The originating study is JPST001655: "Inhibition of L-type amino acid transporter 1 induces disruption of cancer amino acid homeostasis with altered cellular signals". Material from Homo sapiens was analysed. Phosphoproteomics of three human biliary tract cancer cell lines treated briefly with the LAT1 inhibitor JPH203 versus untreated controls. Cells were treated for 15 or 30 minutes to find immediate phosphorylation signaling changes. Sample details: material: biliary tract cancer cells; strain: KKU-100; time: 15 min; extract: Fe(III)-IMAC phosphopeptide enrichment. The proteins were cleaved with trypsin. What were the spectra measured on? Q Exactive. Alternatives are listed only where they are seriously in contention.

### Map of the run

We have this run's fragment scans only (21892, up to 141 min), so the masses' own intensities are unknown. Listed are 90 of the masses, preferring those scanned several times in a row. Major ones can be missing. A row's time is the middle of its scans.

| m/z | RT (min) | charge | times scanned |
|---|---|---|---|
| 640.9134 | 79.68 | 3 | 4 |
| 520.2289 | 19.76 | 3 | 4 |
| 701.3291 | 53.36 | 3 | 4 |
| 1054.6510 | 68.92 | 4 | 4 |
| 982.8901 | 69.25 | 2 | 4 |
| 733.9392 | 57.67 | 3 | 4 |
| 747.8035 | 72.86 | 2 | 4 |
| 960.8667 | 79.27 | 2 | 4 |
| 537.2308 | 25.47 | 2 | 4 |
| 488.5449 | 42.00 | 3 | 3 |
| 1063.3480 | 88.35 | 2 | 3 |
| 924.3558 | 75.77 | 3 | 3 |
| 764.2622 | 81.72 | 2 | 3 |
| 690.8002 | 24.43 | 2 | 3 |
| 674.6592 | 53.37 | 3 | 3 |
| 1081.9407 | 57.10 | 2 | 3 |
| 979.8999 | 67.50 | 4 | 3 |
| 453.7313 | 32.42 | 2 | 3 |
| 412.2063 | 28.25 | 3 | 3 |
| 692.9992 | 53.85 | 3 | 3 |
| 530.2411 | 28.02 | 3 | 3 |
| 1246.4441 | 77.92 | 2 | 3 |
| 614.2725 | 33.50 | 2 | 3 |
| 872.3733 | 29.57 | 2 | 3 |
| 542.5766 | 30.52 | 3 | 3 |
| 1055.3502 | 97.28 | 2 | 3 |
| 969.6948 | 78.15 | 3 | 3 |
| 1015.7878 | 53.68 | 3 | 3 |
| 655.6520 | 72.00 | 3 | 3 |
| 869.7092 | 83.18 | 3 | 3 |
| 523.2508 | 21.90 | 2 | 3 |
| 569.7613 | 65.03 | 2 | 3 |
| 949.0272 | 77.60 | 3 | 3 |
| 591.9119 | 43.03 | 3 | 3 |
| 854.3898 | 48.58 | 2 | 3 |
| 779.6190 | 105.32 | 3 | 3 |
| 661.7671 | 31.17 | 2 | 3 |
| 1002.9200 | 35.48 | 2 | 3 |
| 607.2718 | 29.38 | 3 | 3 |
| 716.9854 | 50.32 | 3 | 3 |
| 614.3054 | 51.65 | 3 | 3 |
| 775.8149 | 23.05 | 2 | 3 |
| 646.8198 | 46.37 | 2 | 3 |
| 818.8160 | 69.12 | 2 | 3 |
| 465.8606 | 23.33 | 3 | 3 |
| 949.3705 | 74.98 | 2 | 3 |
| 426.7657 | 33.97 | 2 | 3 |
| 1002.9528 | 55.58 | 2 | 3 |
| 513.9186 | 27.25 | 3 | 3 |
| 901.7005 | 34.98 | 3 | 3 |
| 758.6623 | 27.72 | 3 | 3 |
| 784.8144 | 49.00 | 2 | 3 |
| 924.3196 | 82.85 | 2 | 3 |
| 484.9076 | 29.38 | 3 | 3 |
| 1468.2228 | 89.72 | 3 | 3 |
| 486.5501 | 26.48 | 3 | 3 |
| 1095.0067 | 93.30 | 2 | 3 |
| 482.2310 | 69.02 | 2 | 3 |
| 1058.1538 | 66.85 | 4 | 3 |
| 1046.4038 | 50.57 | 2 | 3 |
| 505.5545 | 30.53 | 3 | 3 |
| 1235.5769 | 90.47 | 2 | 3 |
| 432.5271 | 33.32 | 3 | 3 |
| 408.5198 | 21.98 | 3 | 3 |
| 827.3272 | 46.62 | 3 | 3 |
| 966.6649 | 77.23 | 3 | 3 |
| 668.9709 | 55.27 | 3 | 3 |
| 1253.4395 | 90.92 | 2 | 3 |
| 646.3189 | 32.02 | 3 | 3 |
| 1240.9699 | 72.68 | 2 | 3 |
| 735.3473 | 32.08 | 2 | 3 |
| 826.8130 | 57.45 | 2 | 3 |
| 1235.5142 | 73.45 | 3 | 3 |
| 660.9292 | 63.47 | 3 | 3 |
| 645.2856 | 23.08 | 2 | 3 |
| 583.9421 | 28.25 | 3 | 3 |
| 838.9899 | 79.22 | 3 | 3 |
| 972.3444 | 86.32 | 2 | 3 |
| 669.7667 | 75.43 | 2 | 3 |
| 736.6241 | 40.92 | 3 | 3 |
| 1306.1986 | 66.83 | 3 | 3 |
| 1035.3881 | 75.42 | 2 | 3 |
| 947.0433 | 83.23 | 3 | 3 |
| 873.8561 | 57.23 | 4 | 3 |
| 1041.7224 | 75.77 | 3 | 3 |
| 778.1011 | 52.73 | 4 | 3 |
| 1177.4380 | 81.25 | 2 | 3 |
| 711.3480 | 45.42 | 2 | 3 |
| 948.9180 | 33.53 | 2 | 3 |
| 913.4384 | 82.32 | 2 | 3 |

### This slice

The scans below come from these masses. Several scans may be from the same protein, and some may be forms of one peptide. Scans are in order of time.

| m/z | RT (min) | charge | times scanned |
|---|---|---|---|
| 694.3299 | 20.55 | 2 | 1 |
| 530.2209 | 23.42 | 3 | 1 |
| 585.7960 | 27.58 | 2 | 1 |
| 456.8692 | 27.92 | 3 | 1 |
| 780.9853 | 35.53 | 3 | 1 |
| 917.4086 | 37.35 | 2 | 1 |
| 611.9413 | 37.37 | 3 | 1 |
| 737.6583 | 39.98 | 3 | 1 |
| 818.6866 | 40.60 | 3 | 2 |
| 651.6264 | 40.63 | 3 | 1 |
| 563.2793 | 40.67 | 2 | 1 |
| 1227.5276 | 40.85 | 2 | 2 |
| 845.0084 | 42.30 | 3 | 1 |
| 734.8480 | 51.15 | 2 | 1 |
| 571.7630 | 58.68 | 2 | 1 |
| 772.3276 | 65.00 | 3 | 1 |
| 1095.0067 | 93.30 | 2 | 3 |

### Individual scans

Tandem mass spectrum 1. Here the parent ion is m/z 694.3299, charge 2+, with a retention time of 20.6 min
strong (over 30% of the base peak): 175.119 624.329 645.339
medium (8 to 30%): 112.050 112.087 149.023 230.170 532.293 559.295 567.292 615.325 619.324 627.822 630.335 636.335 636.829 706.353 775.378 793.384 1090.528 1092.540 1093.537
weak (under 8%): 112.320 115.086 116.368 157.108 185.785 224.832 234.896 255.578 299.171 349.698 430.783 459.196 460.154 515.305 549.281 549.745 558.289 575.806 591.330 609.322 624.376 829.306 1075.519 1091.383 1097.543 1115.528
Match: [TMT6plex]-GGSTSSS[Phospho]PSRR
Match confidence: weak
Other candidates: [TMT6plex]-GGSTSSSPS[Phospho]RR, very weak
Same sequence; the site is what is uncertain.
Identified fragments, assuming the first: 112.087 [imm R-17], 157.108 [y1-18], 175.119 [y1], 230.170 [whole tag], 515.305 [y4], 532.293 [b4], 558.289 [b10-98^2], 591.330 [a5], 619.324 [b5], 645.339 [precursor-98^2], 706.353 [b6], 775.378 [b7-98]

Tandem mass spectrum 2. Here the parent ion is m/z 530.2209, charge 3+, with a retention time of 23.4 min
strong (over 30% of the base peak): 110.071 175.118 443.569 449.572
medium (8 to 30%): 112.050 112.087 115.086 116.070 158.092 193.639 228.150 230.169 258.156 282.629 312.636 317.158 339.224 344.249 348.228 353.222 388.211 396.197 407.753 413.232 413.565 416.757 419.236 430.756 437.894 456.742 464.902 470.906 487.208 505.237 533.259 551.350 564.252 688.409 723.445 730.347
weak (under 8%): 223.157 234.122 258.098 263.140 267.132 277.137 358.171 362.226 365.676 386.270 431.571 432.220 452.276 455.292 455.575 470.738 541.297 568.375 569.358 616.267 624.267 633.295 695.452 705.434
Match: [TMT6plex]-RS[Phospho]LHHC[Carbamidomethyl]S[Phospho]M[Oxidation]R
Match confidence: moderate
Identified fragments: 110.071 [imm H], 112.087 [imm R-17], 158.092 [y1-17], 175.118 [y1], 193.639 [b1^2], 228.150 [b2-98^2], 230.169 [whole tag], 258.156 [y2-64], 277.137 [b2^2], 353.222 [b4-98^2], 386.270 [b1], 455.292 [b2-98], 470.738 [b5^2], 568.375 [b3-98], 705.434 [b4-98]

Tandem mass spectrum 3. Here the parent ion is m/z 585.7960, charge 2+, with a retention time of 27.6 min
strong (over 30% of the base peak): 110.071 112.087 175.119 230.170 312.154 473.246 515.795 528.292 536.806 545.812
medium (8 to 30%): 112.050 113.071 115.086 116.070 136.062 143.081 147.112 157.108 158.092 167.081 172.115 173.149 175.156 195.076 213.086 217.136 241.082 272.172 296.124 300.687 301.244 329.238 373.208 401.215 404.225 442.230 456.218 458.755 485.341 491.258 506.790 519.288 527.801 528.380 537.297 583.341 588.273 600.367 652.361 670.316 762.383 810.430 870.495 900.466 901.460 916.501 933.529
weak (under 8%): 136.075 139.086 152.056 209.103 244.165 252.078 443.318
Match: [TMT6plex]-VRDS[Phospho]TGAR
Match confidence: strong
Other candidates: [TMT6plex]-VRDST[Phospho]GAR, very weak
Same sequence; the site is what is uncertain.
Identified fragments, assuming the first: 112.087 [imm R-17], 157.108 [y1-18], 158.092 [y1-17], 175.119 [y1], 230.170 [whole tag], 301.244 [a1], 329.238 [b1], 404.225 [y4], 473.246 [y5-98], 485.341 [b2], 536.806 [precursor-98^2], 583.341 [b3-17], 588.273 [y6-98], 600.367 [b3]

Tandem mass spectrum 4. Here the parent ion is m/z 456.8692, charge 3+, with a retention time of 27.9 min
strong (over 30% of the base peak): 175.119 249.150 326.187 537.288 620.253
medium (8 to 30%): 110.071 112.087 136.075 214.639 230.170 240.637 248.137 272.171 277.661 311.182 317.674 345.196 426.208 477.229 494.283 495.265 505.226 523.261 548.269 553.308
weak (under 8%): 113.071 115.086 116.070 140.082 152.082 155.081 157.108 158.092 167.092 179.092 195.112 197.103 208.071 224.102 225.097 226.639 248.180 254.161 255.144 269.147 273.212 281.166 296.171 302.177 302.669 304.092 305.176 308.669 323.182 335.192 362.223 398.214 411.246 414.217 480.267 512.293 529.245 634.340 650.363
Match: [TMT6plex]-DC[Carbamidomethyl]DPGS[Phospho]PRR
Match confidence: very strong
Identified fragments: 112.087 [imm R-17], 155.081 [int(PG)], 157.108 [y1-18], 158.092 [y1-17], 175.119 [y1], 214.639 [y3^2], 230.170 [whole tag], 249.150 [y4-98^2], 254.161 [int(PR)], 277.661 [y5-98^2], 326.187 [y6-98^2], 345.196 [b1], 411.246 [y3-17], 477.229 [a2], 505.226 [b2], 620.253 [b3]

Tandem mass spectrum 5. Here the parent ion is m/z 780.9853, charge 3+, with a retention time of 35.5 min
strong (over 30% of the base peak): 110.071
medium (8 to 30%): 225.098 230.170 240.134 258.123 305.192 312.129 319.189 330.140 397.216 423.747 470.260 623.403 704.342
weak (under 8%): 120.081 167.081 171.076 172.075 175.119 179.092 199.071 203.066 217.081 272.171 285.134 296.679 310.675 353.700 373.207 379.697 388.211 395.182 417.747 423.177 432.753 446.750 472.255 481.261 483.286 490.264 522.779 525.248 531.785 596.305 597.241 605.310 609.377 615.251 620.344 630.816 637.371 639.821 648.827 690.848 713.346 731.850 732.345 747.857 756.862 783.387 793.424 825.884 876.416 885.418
Match: [TMT6plex]-RGGHS[Phospho]SVSTESESS[Phospho]SFHSS
Match confidence: very weak
Other candidates: [TMT6plex]-RGGHS[Phospho]SVSTESESSS[Phospho]FHSS, very weak; [TMT6plex]-RGGHSS[Phospho]VSTESESS[Phospho]SFHSS, very weak; [TMT6plex]-RGGHSS[Phospho]VSTESESSS[Phospho]FHSS, very weak
Same sequence; the site is what is uncertain.
Identified fragments, assuming the first: 110.071 [imm H], 120.081 [imm F], 199.071 [int(ES-18)], 217.081 [int(ES)], 225.098 [int(HS)], 230.170 [whole tag], 285.134 [int(FH)], 310.675 [b4-17^2], 312.129 [y3-18], 319.189 [b4^2], 330.140 [y3], 353.700 [b5-98^2], 397.216 [b6-98^2], 446.750 [b7-98^2], 483.286 [b3-17], 490.264 [b8-98^2], 605.310 [b10-98^2], 609.377 [a4], 620.344 [b4-17], 637.371 [b4], 648.827 [b11-98^2], 713.346 [b12-98^2], 756.862 [b13-98^2], 793.424 [b6-98]

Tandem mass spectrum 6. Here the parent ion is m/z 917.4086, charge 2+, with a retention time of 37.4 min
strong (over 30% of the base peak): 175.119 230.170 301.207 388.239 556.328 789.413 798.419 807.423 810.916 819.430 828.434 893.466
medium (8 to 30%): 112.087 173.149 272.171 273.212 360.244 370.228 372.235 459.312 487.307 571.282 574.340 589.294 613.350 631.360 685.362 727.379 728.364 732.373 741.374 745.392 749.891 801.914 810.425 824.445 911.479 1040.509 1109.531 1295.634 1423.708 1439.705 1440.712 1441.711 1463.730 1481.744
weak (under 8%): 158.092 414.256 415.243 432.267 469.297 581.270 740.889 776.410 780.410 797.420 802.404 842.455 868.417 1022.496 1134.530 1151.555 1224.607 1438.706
Match: [TMT6plex]-ASVSGPNS[Phospho]PS[Phospho]ETRR
Match confidence: strong
Other candidates: [TMT6plex]-ASVSGPNS[Phospho]PSET[Phospho]RR, very weak
Same sequence; the site is what is uncertain.
Identified fragments, assuming the first: 112.087 [imm R-17], 158.092 [y1-17], 175.119 [y1], 230.170 [whole tag], 273.212 [a1], 301.207 [b1], 360.244 [a2], 370.228 [b2-18], 388.239 [b2], 414.256 [y3-18], 415.243 [y3-17], 432.267 [y3], 459.312 [a3], 469.297 [b3-18], 487.307 [b3], 556.328 [b4-18], 574.340 [b4], 613.350 [b5-18], 631.360 [b5], 727.379 [y6-98], 824.445 [b7-18], 842.455 [b7], 868.417 [precursor-98^2], 911.479 [b8-98]

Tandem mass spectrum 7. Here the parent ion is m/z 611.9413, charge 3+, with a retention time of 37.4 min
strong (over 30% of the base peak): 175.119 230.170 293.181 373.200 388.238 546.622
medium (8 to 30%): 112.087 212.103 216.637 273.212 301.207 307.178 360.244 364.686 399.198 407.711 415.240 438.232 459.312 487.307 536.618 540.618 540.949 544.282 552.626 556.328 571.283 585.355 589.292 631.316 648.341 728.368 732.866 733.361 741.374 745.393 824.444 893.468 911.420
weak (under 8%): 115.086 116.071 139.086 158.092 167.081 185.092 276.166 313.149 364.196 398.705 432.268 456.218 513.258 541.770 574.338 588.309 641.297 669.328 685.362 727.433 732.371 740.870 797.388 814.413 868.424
Same neutral mass as scan 6, in a different charge state and at about the same time. A modification may sit on another residue here, which would move the fragments between the two sites. Recurring here: scan 6's b1, b2, b3, y1 and y3.
Match: [TMT6plex]-ASVS[Phospho]GPNS[Phospho]PSETRR
Match confidence: very strong
Identified fragments: 112.087 [imm R-17], 158.092 [y1-17], 167.081 [int(PS-18)], 175.119 [y1], 185.092 [int(PS)], 212.103 [int(PN)], 216.637 [y3^2], 230.170 [whole tag], 273.212 [a1], 301.207 [b1], 360.244 [a2], 364.196 [y6-18^2], 364.686 [y6-17^2], 373.200 [y6^2], 388.238 [b2], 407.711 [y7-98^2], 415.240 [y3-17], 432.268 [y3], 459.312 [a3], 487.307 [b3], 513.258 [y9-98^2], 541.770 [y10-98^2], 544.282 [y4-17], 556.328 [b4-98], 571.283 [int(PSETR)], 631.316 [y5-17], 648.341 [y5], 728.368 [y6-17], 745.393 [y6], 814.413 [y7-98], 824.444 [b7-98]

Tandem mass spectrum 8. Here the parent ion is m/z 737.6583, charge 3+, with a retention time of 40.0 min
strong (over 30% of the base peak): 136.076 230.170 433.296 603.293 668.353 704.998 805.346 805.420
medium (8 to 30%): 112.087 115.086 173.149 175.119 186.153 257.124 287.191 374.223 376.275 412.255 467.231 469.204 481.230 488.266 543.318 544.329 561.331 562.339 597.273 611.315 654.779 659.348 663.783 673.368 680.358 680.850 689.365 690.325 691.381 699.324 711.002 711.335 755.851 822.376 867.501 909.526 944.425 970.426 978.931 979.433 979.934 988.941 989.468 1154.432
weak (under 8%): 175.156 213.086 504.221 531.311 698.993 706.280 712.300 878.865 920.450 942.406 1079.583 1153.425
Match: [TMT6plex]-GSNDSDRYS[Phospho]DNEEGK[TMT6plex]
Match confidence: very strong
Identified fragments: 112.087 [imm R-17], 136.076 [imm Y], 230.170 [whole tag], 287.191 [b1], 374.223 [b2], 376.275 [y1], 433.296 [y2], 481.230 [b7^2], 488.266 [b3], 544.329 [y3-18], 562.339 [y3], 597.273 [b9-98^2], 603.293 [b4], 654.779 [b10-98^2], 673.368 [y4-18], 690.325 [b5], 691.381 [y4], 704.998 [precursor-98^3], 755.851 [y11-98^2], 805.346 [b6], 805.420 [y5], 920.450 [y6], 944.425 [b7-17], 989.468 [y7-98]

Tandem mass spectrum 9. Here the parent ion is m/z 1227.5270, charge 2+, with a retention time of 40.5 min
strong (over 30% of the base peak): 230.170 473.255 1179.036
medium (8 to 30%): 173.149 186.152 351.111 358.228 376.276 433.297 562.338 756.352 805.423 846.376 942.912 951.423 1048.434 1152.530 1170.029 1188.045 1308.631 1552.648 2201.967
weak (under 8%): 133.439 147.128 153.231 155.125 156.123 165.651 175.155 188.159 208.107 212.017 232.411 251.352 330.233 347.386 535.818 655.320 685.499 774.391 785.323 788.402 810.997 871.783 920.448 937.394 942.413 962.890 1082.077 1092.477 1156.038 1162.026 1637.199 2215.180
Compared with scan 8, the neutral mass is about 243.09 Da heavier. The peaks in common include that scan's y1, y2, y3, y5 and y6.
Match: [TMT6plex]-QN[Deamidated]GS[Phospho]NDSDRYSDNEEGK[TMT6plex]
Match confidence: strong
Identified fragments: 230.170 [whole tag], 330.233 [a1], 358.228 [b1], 376.276 [y1], 433.297 [y2], 473.255 [b2], 562.338 [y3], 788.402 [y5-17], 805.423 [y5], 920.448 [y6], 942.413 [y15-98^2], 942.912 [y15-98^2 13C], 962.890 [y14^2], 1152.530 [y8-18], 1308.631 [y9-18]

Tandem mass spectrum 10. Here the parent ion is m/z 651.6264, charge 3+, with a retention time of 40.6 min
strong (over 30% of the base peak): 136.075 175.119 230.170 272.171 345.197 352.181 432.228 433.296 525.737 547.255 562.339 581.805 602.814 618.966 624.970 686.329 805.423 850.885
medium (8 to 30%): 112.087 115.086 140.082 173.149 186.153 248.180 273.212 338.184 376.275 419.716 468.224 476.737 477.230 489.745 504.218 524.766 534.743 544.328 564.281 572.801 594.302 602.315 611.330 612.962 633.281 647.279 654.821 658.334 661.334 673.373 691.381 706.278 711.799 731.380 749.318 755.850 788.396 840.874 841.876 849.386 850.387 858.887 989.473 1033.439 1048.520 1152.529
Against scan 8, this peptide measures about 258.10 Da lighter. Shared peaks include scan 8's y1, y2, y3, y4 and y5. Moved by the same mass, divided by the ion's charge: scan 8's b4 to 345.197 (b1 here), b5 to 432.228 (b2 here), b6 to 547.255 (b3 here), b7^2 to 352.181 (b4^2 here).
Match: [TMT6plex]-DSDRYS[Phospho]DNEEGK[TMT6plex]
Match confidence: very strong
Identified fragments: 112.087 [imm R-17], 136.075 [imm Y], 230.170 [whole tag], 345.197 [b1], 352.181 [b4^2], 376.275 [y1], 432.228 [b2], 433.296 [y2], 468.224 [b6-98^2], 525.737 [b7-98^2], 544.328 [y3-18], 547.255 [b3], 562.339 [y3], 618.966 [precursor-98^3], 647.279 [b9-98^2], 654.821 [y9-98^2], 673.373 [y4-18], 686.329 [b4-17], 691.381 [y4], 711.799 [b10-98^2], 755.850 [y11-98^2], 788.396 [y5-17], 805.423 [y5], 849.386 [b5-17], 989.473 [y7-98], 1152.529 [y8-98]

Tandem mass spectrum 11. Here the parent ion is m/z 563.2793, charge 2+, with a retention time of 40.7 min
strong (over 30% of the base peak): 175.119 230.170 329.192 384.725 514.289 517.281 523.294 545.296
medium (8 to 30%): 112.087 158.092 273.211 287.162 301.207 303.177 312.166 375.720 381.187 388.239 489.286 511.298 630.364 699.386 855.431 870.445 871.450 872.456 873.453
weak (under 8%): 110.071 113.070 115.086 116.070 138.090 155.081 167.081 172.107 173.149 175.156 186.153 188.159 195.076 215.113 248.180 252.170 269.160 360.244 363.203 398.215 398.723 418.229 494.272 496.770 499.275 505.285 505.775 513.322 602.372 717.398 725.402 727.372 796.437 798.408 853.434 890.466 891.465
Match: [TMT6plex]-ASELS[Phospho]PGR
Match confidence: very strong
Identified fragments: 112.087 [imm R-17], 155.081 [int(PG)], 158.092 [y1-17], 175.119 [y1], 215.113 [y2-17], 230.170 [whole tag], 273.211 [a1], 301.207 [b1], 312.166 [y3-17], 329.192 [y3], 360.244 [a2], 388.239 [b2], 398.215 [y4-98], 489.286 [a3], 499.275 [b3-18], 511.298 [y5-98], 514.289 [precursor-98^2], 517.281 [b3], 602.372 [a4], 630.364 [b4], 699.386 [b5-98], 727.372 [y7-98], 796.437 [b6-98]

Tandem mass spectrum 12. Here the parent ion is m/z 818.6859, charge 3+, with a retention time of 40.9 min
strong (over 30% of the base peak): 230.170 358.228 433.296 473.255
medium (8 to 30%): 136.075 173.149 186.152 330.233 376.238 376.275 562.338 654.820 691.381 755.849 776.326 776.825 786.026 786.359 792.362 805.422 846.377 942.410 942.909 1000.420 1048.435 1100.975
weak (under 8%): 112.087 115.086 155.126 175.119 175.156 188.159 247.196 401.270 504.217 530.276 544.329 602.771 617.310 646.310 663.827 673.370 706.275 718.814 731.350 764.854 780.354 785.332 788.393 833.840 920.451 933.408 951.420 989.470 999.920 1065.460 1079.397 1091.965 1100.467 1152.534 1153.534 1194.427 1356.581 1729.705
Same neutral mass as scan 9, at another charge and at about the same time. The peaks in common include scan 9's b1, b2, y1, y2, y3, y5 and y6.
Match: [TMT6plex]-QN[Deamidated]GS[Phospho]NDSDRYSDNEEGK[TMT6plex]
Match confidence: strong
Identified fragments: 112.087 [imm R-17], 136.075 [imm Y], 230.170 [whole tag], 330.233 [a1], 358.228 [b1], 376.275 [y1], 433.296 [y2], 473.255 [b2], 530.276 [b3], 544.329 [y3-18], 562.338 [y3], 654.820 [y9-18^2], 663.827 [y9^2], 673.370 [y4-18], 691.381 [y4], 718.814 [b11-98^2], 755.849 [y11-18^2], 764.854 [y11^2], 776.326 [b12-98^2], 776.825 [b12-98^2 13C], 786.026 [precursor-98^3], 786.359 [precursor-98^3 13C], 788.393 [y5-17], 805.422 [y5], 920.451 [y6], 942.410 [y15-98^2], 942.909 [y15-98^2 13C], 989.470 [y7-18], 999.920 [y16-98^2], 1152.534 [y8-18], 1153.534 [y8-18 13C]

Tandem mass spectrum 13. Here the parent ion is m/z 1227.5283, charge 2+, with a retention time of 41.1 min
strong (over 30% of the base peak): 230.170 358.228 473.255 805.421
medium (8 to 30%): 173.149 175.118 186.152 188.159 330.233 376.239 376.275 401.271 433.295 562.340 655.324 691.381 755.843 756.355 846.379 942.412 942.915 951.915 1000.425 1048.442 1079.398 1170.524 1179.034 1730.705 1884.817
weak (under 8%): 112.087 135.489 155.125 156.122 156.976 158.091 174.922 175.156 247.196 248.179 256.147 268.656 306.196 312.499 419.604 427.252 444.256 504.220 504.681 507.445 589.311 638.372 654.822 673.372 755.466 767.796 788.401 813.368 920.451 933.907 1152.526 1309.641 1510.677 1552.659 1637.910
The same precursor as scan 9. The peaks in common include that scan's b1, b2, y1, y2, y3, y5 and y6.
Match: [TMT6plex]-QN[Deamidated]GS[Phospho]NDSDRYSDNEEGK[TMT6plex]
Match confidence: strong
Identified fragments: 112.087 [imm R-17], 230.170 [whole tag], 330.233 [a1], 358.228 [b1], 376.275 [y1], 433.295 [y2], 473.255 [b2], 562.340 [y3], 654.822 [y9-18^2], 673.372 [y4-18], 691.381 [y4], 755.843 [y11-18^2], 767.796 [b11^2], 788.401 [y5-17], 805.421 [y5], 813.368 [y12-18^2], 920.451 [y6], 942.412 [y15-98^2], 942.915 [y15-98^2 13C], 1152.526 [y8-18]

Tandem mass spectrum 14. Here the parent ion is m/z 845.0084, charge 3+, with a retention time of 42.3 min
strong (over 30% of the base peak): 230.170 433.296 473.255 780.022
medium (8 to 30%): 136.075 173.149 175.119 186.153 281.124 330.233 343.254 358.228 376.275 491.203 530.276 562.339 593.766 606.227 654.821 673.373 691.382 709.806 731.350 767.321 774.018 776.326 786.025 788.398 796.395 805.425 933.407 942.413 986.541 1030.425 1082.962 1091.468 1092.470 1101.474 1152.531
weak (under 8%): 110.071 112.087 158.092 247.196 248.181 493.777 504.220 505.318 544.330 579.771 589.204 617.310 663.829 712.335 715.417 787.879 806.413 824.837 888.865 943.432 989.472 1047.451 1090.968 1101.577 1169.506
Match: [TMT6plex]-QNGSNDS[Phospho]DRYS[Phospho]DNEEGK[TMT6plex]
Match confidence: weak
Other candidates: [TMT6plex]-QNGS[Phospho]NDSDRYS[Phospho]DNEEGK[TMT6plex], very weak; [TMT6plex]-QNGSNDSDRY[Phospho]S[Phospho]DNEEGK[TMT6plex], very weak
Same sequence; the site is what is uncertain.
Identified fragments, assuming the first: 112.087 [imm R-17], 136.075 [imm Y], 230.170 [whole tag], 330.233 [a1], 358.228 [b1], 376.275 [y1], 433.296 [y2], 544.330 [y3-18], 562.339 [y3], 654.821 [y9-98^2], 673.373 [y4-18], 691.382 [y4], 712.335 [y10-98^2], 788.398 [y5-17], 805.425 [y5], 989.472 [y7-98], 1152.531 [y8-98]

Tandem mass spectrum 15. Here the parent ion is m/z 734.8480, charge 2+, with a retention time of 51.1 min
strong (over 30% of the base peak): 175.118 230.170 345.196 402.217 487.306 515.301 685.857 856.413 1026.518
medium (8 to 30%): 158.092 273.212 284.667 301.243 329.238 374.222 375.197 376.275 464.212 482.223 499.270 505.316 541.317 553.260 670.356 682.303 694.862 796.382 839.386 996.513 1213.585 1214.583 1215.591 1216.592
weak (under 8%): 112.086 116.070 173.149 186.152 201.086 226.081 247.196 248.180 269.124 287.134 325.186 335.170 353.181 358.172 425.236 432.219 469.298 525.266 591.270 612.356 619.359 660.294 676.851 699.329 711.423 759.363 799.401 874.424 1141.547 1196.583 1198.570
Match: [TMT6plex]-DGIPVS[Phospho]SEAER
Match confidence: very strong
Identified fragments: 112.086 [imm R-17], 158.092 [y1-17], 175.118 [y1], 201.086 [int(EA)], 230.170 [whole tag], 287.134 [y2-17], 345.196 [b1], 358.172 [y3-17], 374.222 [a2], 375.197 [y3], 402.217 [b2], 487.306 [a3], 515.301 [b3], 591.270 [y5], 612.356 [b4], 660.294 [y6-98], 685.857 [precursor-98^2], 711.423 [b5], 759.363 [y7-98], 856.413 [y8-98], 996.513 [b8-98], 1026.518 [y10-98]

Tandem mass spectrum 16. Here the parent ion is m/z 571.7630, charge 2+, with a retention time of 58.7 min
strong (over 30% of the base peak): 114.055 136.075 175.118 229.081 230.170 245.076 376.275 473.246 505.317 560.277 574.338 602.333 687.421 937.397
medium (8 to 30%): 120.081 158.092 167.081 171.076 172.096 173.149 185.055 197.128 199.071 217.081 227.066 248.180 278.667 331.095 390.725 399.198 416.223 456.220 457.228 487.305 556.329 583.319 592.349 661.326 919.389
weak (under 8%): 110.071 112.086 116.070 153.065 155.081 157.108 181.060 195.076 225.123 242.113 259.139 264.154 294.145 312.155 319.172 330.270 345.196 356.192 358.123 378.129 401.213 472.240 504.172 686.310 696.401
Match: [Acetyl]-ADELS[Phospho]EK[TMT6plex]
Match confidence: very strong
Identified fragments: 114.055 [b1], 229.081 [b2], 230.170 [whole tag], 358.123 [b3], 376.275 [y1], 487.305 [y2-18], 505.317 [y2], 574.338 [y3-98], 687.421 [y4-98]

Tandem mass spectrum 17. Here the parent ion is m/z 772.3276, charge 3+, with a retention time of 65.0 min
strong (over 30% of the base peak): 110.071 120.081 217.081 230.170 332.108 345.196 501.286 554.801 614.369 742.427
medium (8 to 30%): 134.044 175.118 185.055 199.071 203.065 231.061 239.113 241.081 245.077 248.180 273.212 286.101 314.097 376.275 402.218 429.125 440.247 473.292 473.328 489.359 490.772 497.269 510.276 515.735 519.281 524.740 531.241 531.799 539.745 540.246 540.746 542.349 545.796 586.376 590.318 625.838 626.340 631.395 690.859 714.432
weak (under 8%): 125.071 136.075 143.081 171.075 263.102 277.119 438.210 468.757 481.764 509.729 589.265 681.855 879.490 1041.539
Match: unknown

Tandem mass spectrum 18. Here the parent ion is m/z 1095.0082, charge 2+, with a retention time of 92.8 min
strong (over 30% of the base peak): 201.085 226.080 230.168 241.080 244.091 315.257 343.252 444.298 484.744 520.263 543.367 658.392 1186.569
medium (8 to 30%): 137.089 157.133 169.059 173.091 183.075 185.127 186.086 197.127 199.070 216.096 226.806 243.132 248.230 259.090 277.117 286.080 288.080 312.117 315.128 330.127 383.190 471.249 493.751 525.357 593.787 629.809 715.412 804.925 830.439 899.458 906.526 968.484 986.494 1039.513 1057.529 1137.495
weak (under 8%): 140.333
Match: no reliable match

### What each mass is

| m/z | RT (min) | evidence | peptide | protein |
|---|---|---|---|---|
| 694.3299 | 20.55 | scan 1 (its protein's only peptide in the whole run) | [TMT6plex]-GGSTSSS[Phospho]PSRR (site uncertain) | LBR (rests on one peptide) |
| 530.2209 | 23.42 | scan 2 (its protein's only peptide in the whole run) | [TMT6plex]-RS[Phospho]LHHC[Carbamidomethyl]S[Phospho]M[Oxidation]R (uncertain) | RHBDF2, if the peptide is right (rests on one peptide) |
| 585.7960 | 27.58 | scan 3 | [TMT6plex]-VRDS[Phospho]TGAR (site uncertain) | HDLBP |
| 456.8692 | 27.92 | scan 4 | [TMT6plex]-DC[Carbamidomethyl]DPGS[Phospho]PRR | HDLBP |
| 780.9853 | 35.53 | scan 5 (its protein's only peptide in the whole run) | [TMT6plex]-RGGHS[Phospho]SVSTESESS[Phospho]SFHSS (only a guess) | CXCR4, if the peptide is right (rests on one peptide) |
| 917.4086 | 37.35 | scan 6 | [TMT6plex]-ASVSGPNS[Phospho]PS[Phospho]ETRR (site uncertain) | MID1 |
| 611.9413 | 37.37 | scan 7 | [TMT6plex]-ASVS[Phospho]GPNS[Phospho]PSETRR | MID1 |
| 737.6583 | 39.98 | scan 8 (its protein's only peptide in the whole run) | [TMT6plex]-GSNDSDRYS[Phospho]DNEEGK[TMT6plex] | TMPO (rests on one peptide) |
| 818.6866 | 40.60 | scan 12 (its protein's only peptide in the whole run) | [TMT6plex]-QN[Deamidated]GS[Phospho]NDSDRYSDNEEGK[TMT6plex] | TMPO (rests on one peptide) |
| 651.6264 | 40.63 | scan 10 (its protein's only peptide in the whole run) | [TMT6plex]-DSDRYS[Phospho]DNEEGK[TMT6plex] | TMPO (rests on one peptide) |
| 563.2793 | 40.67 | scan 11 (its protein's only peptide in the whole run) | [TMT6plex]-ASELS[Phospho]PGR | FLAD1 (rests on one peptide) |
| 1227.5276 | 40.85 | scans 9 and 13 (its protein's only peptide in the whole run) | [TMT6plex]-QN[Deamidated]GS[Phospho]NDSDRYSDNEEGK[TMT6plex] | TMPO (rests on one peptide) |
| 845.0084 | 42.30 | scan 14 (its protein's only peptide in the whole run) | [TMT6plex]-QNGSNDS[Phospho]DRYS[Phospho]DNEEGK[TMT6plex] (site uncertain) | TMPO (rests on one peptide) |
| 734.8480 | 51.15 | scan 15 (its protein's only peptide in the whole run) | [TMT6plex]-DGIPVS[Phospho]SEAER | ERGIC3 (rests on one peptide) |
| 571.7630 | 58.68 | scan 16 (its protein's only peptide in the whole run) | [Acetyl]-ADELS[Phospho]EK[TMT6plex] | CAV1 (rests on one peptide) |
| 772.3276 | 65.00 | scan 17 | unassigned | - |
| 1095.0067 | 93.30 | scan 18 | unassigned | - |

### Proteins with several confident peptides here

- Scans 3 and 4: 2 peptides of Vigilin (HDLBP, Q00341). These scans cover residues 753-760 and 939-947 of its 1268 residues.
- Scans 8, 9, 10, 12, 13 and 14: 3 peptides of Lamina-associated polypeptide 2, isoform alpha (TMPO, P42166). These scans cover residues 174-190 of its 694 residues.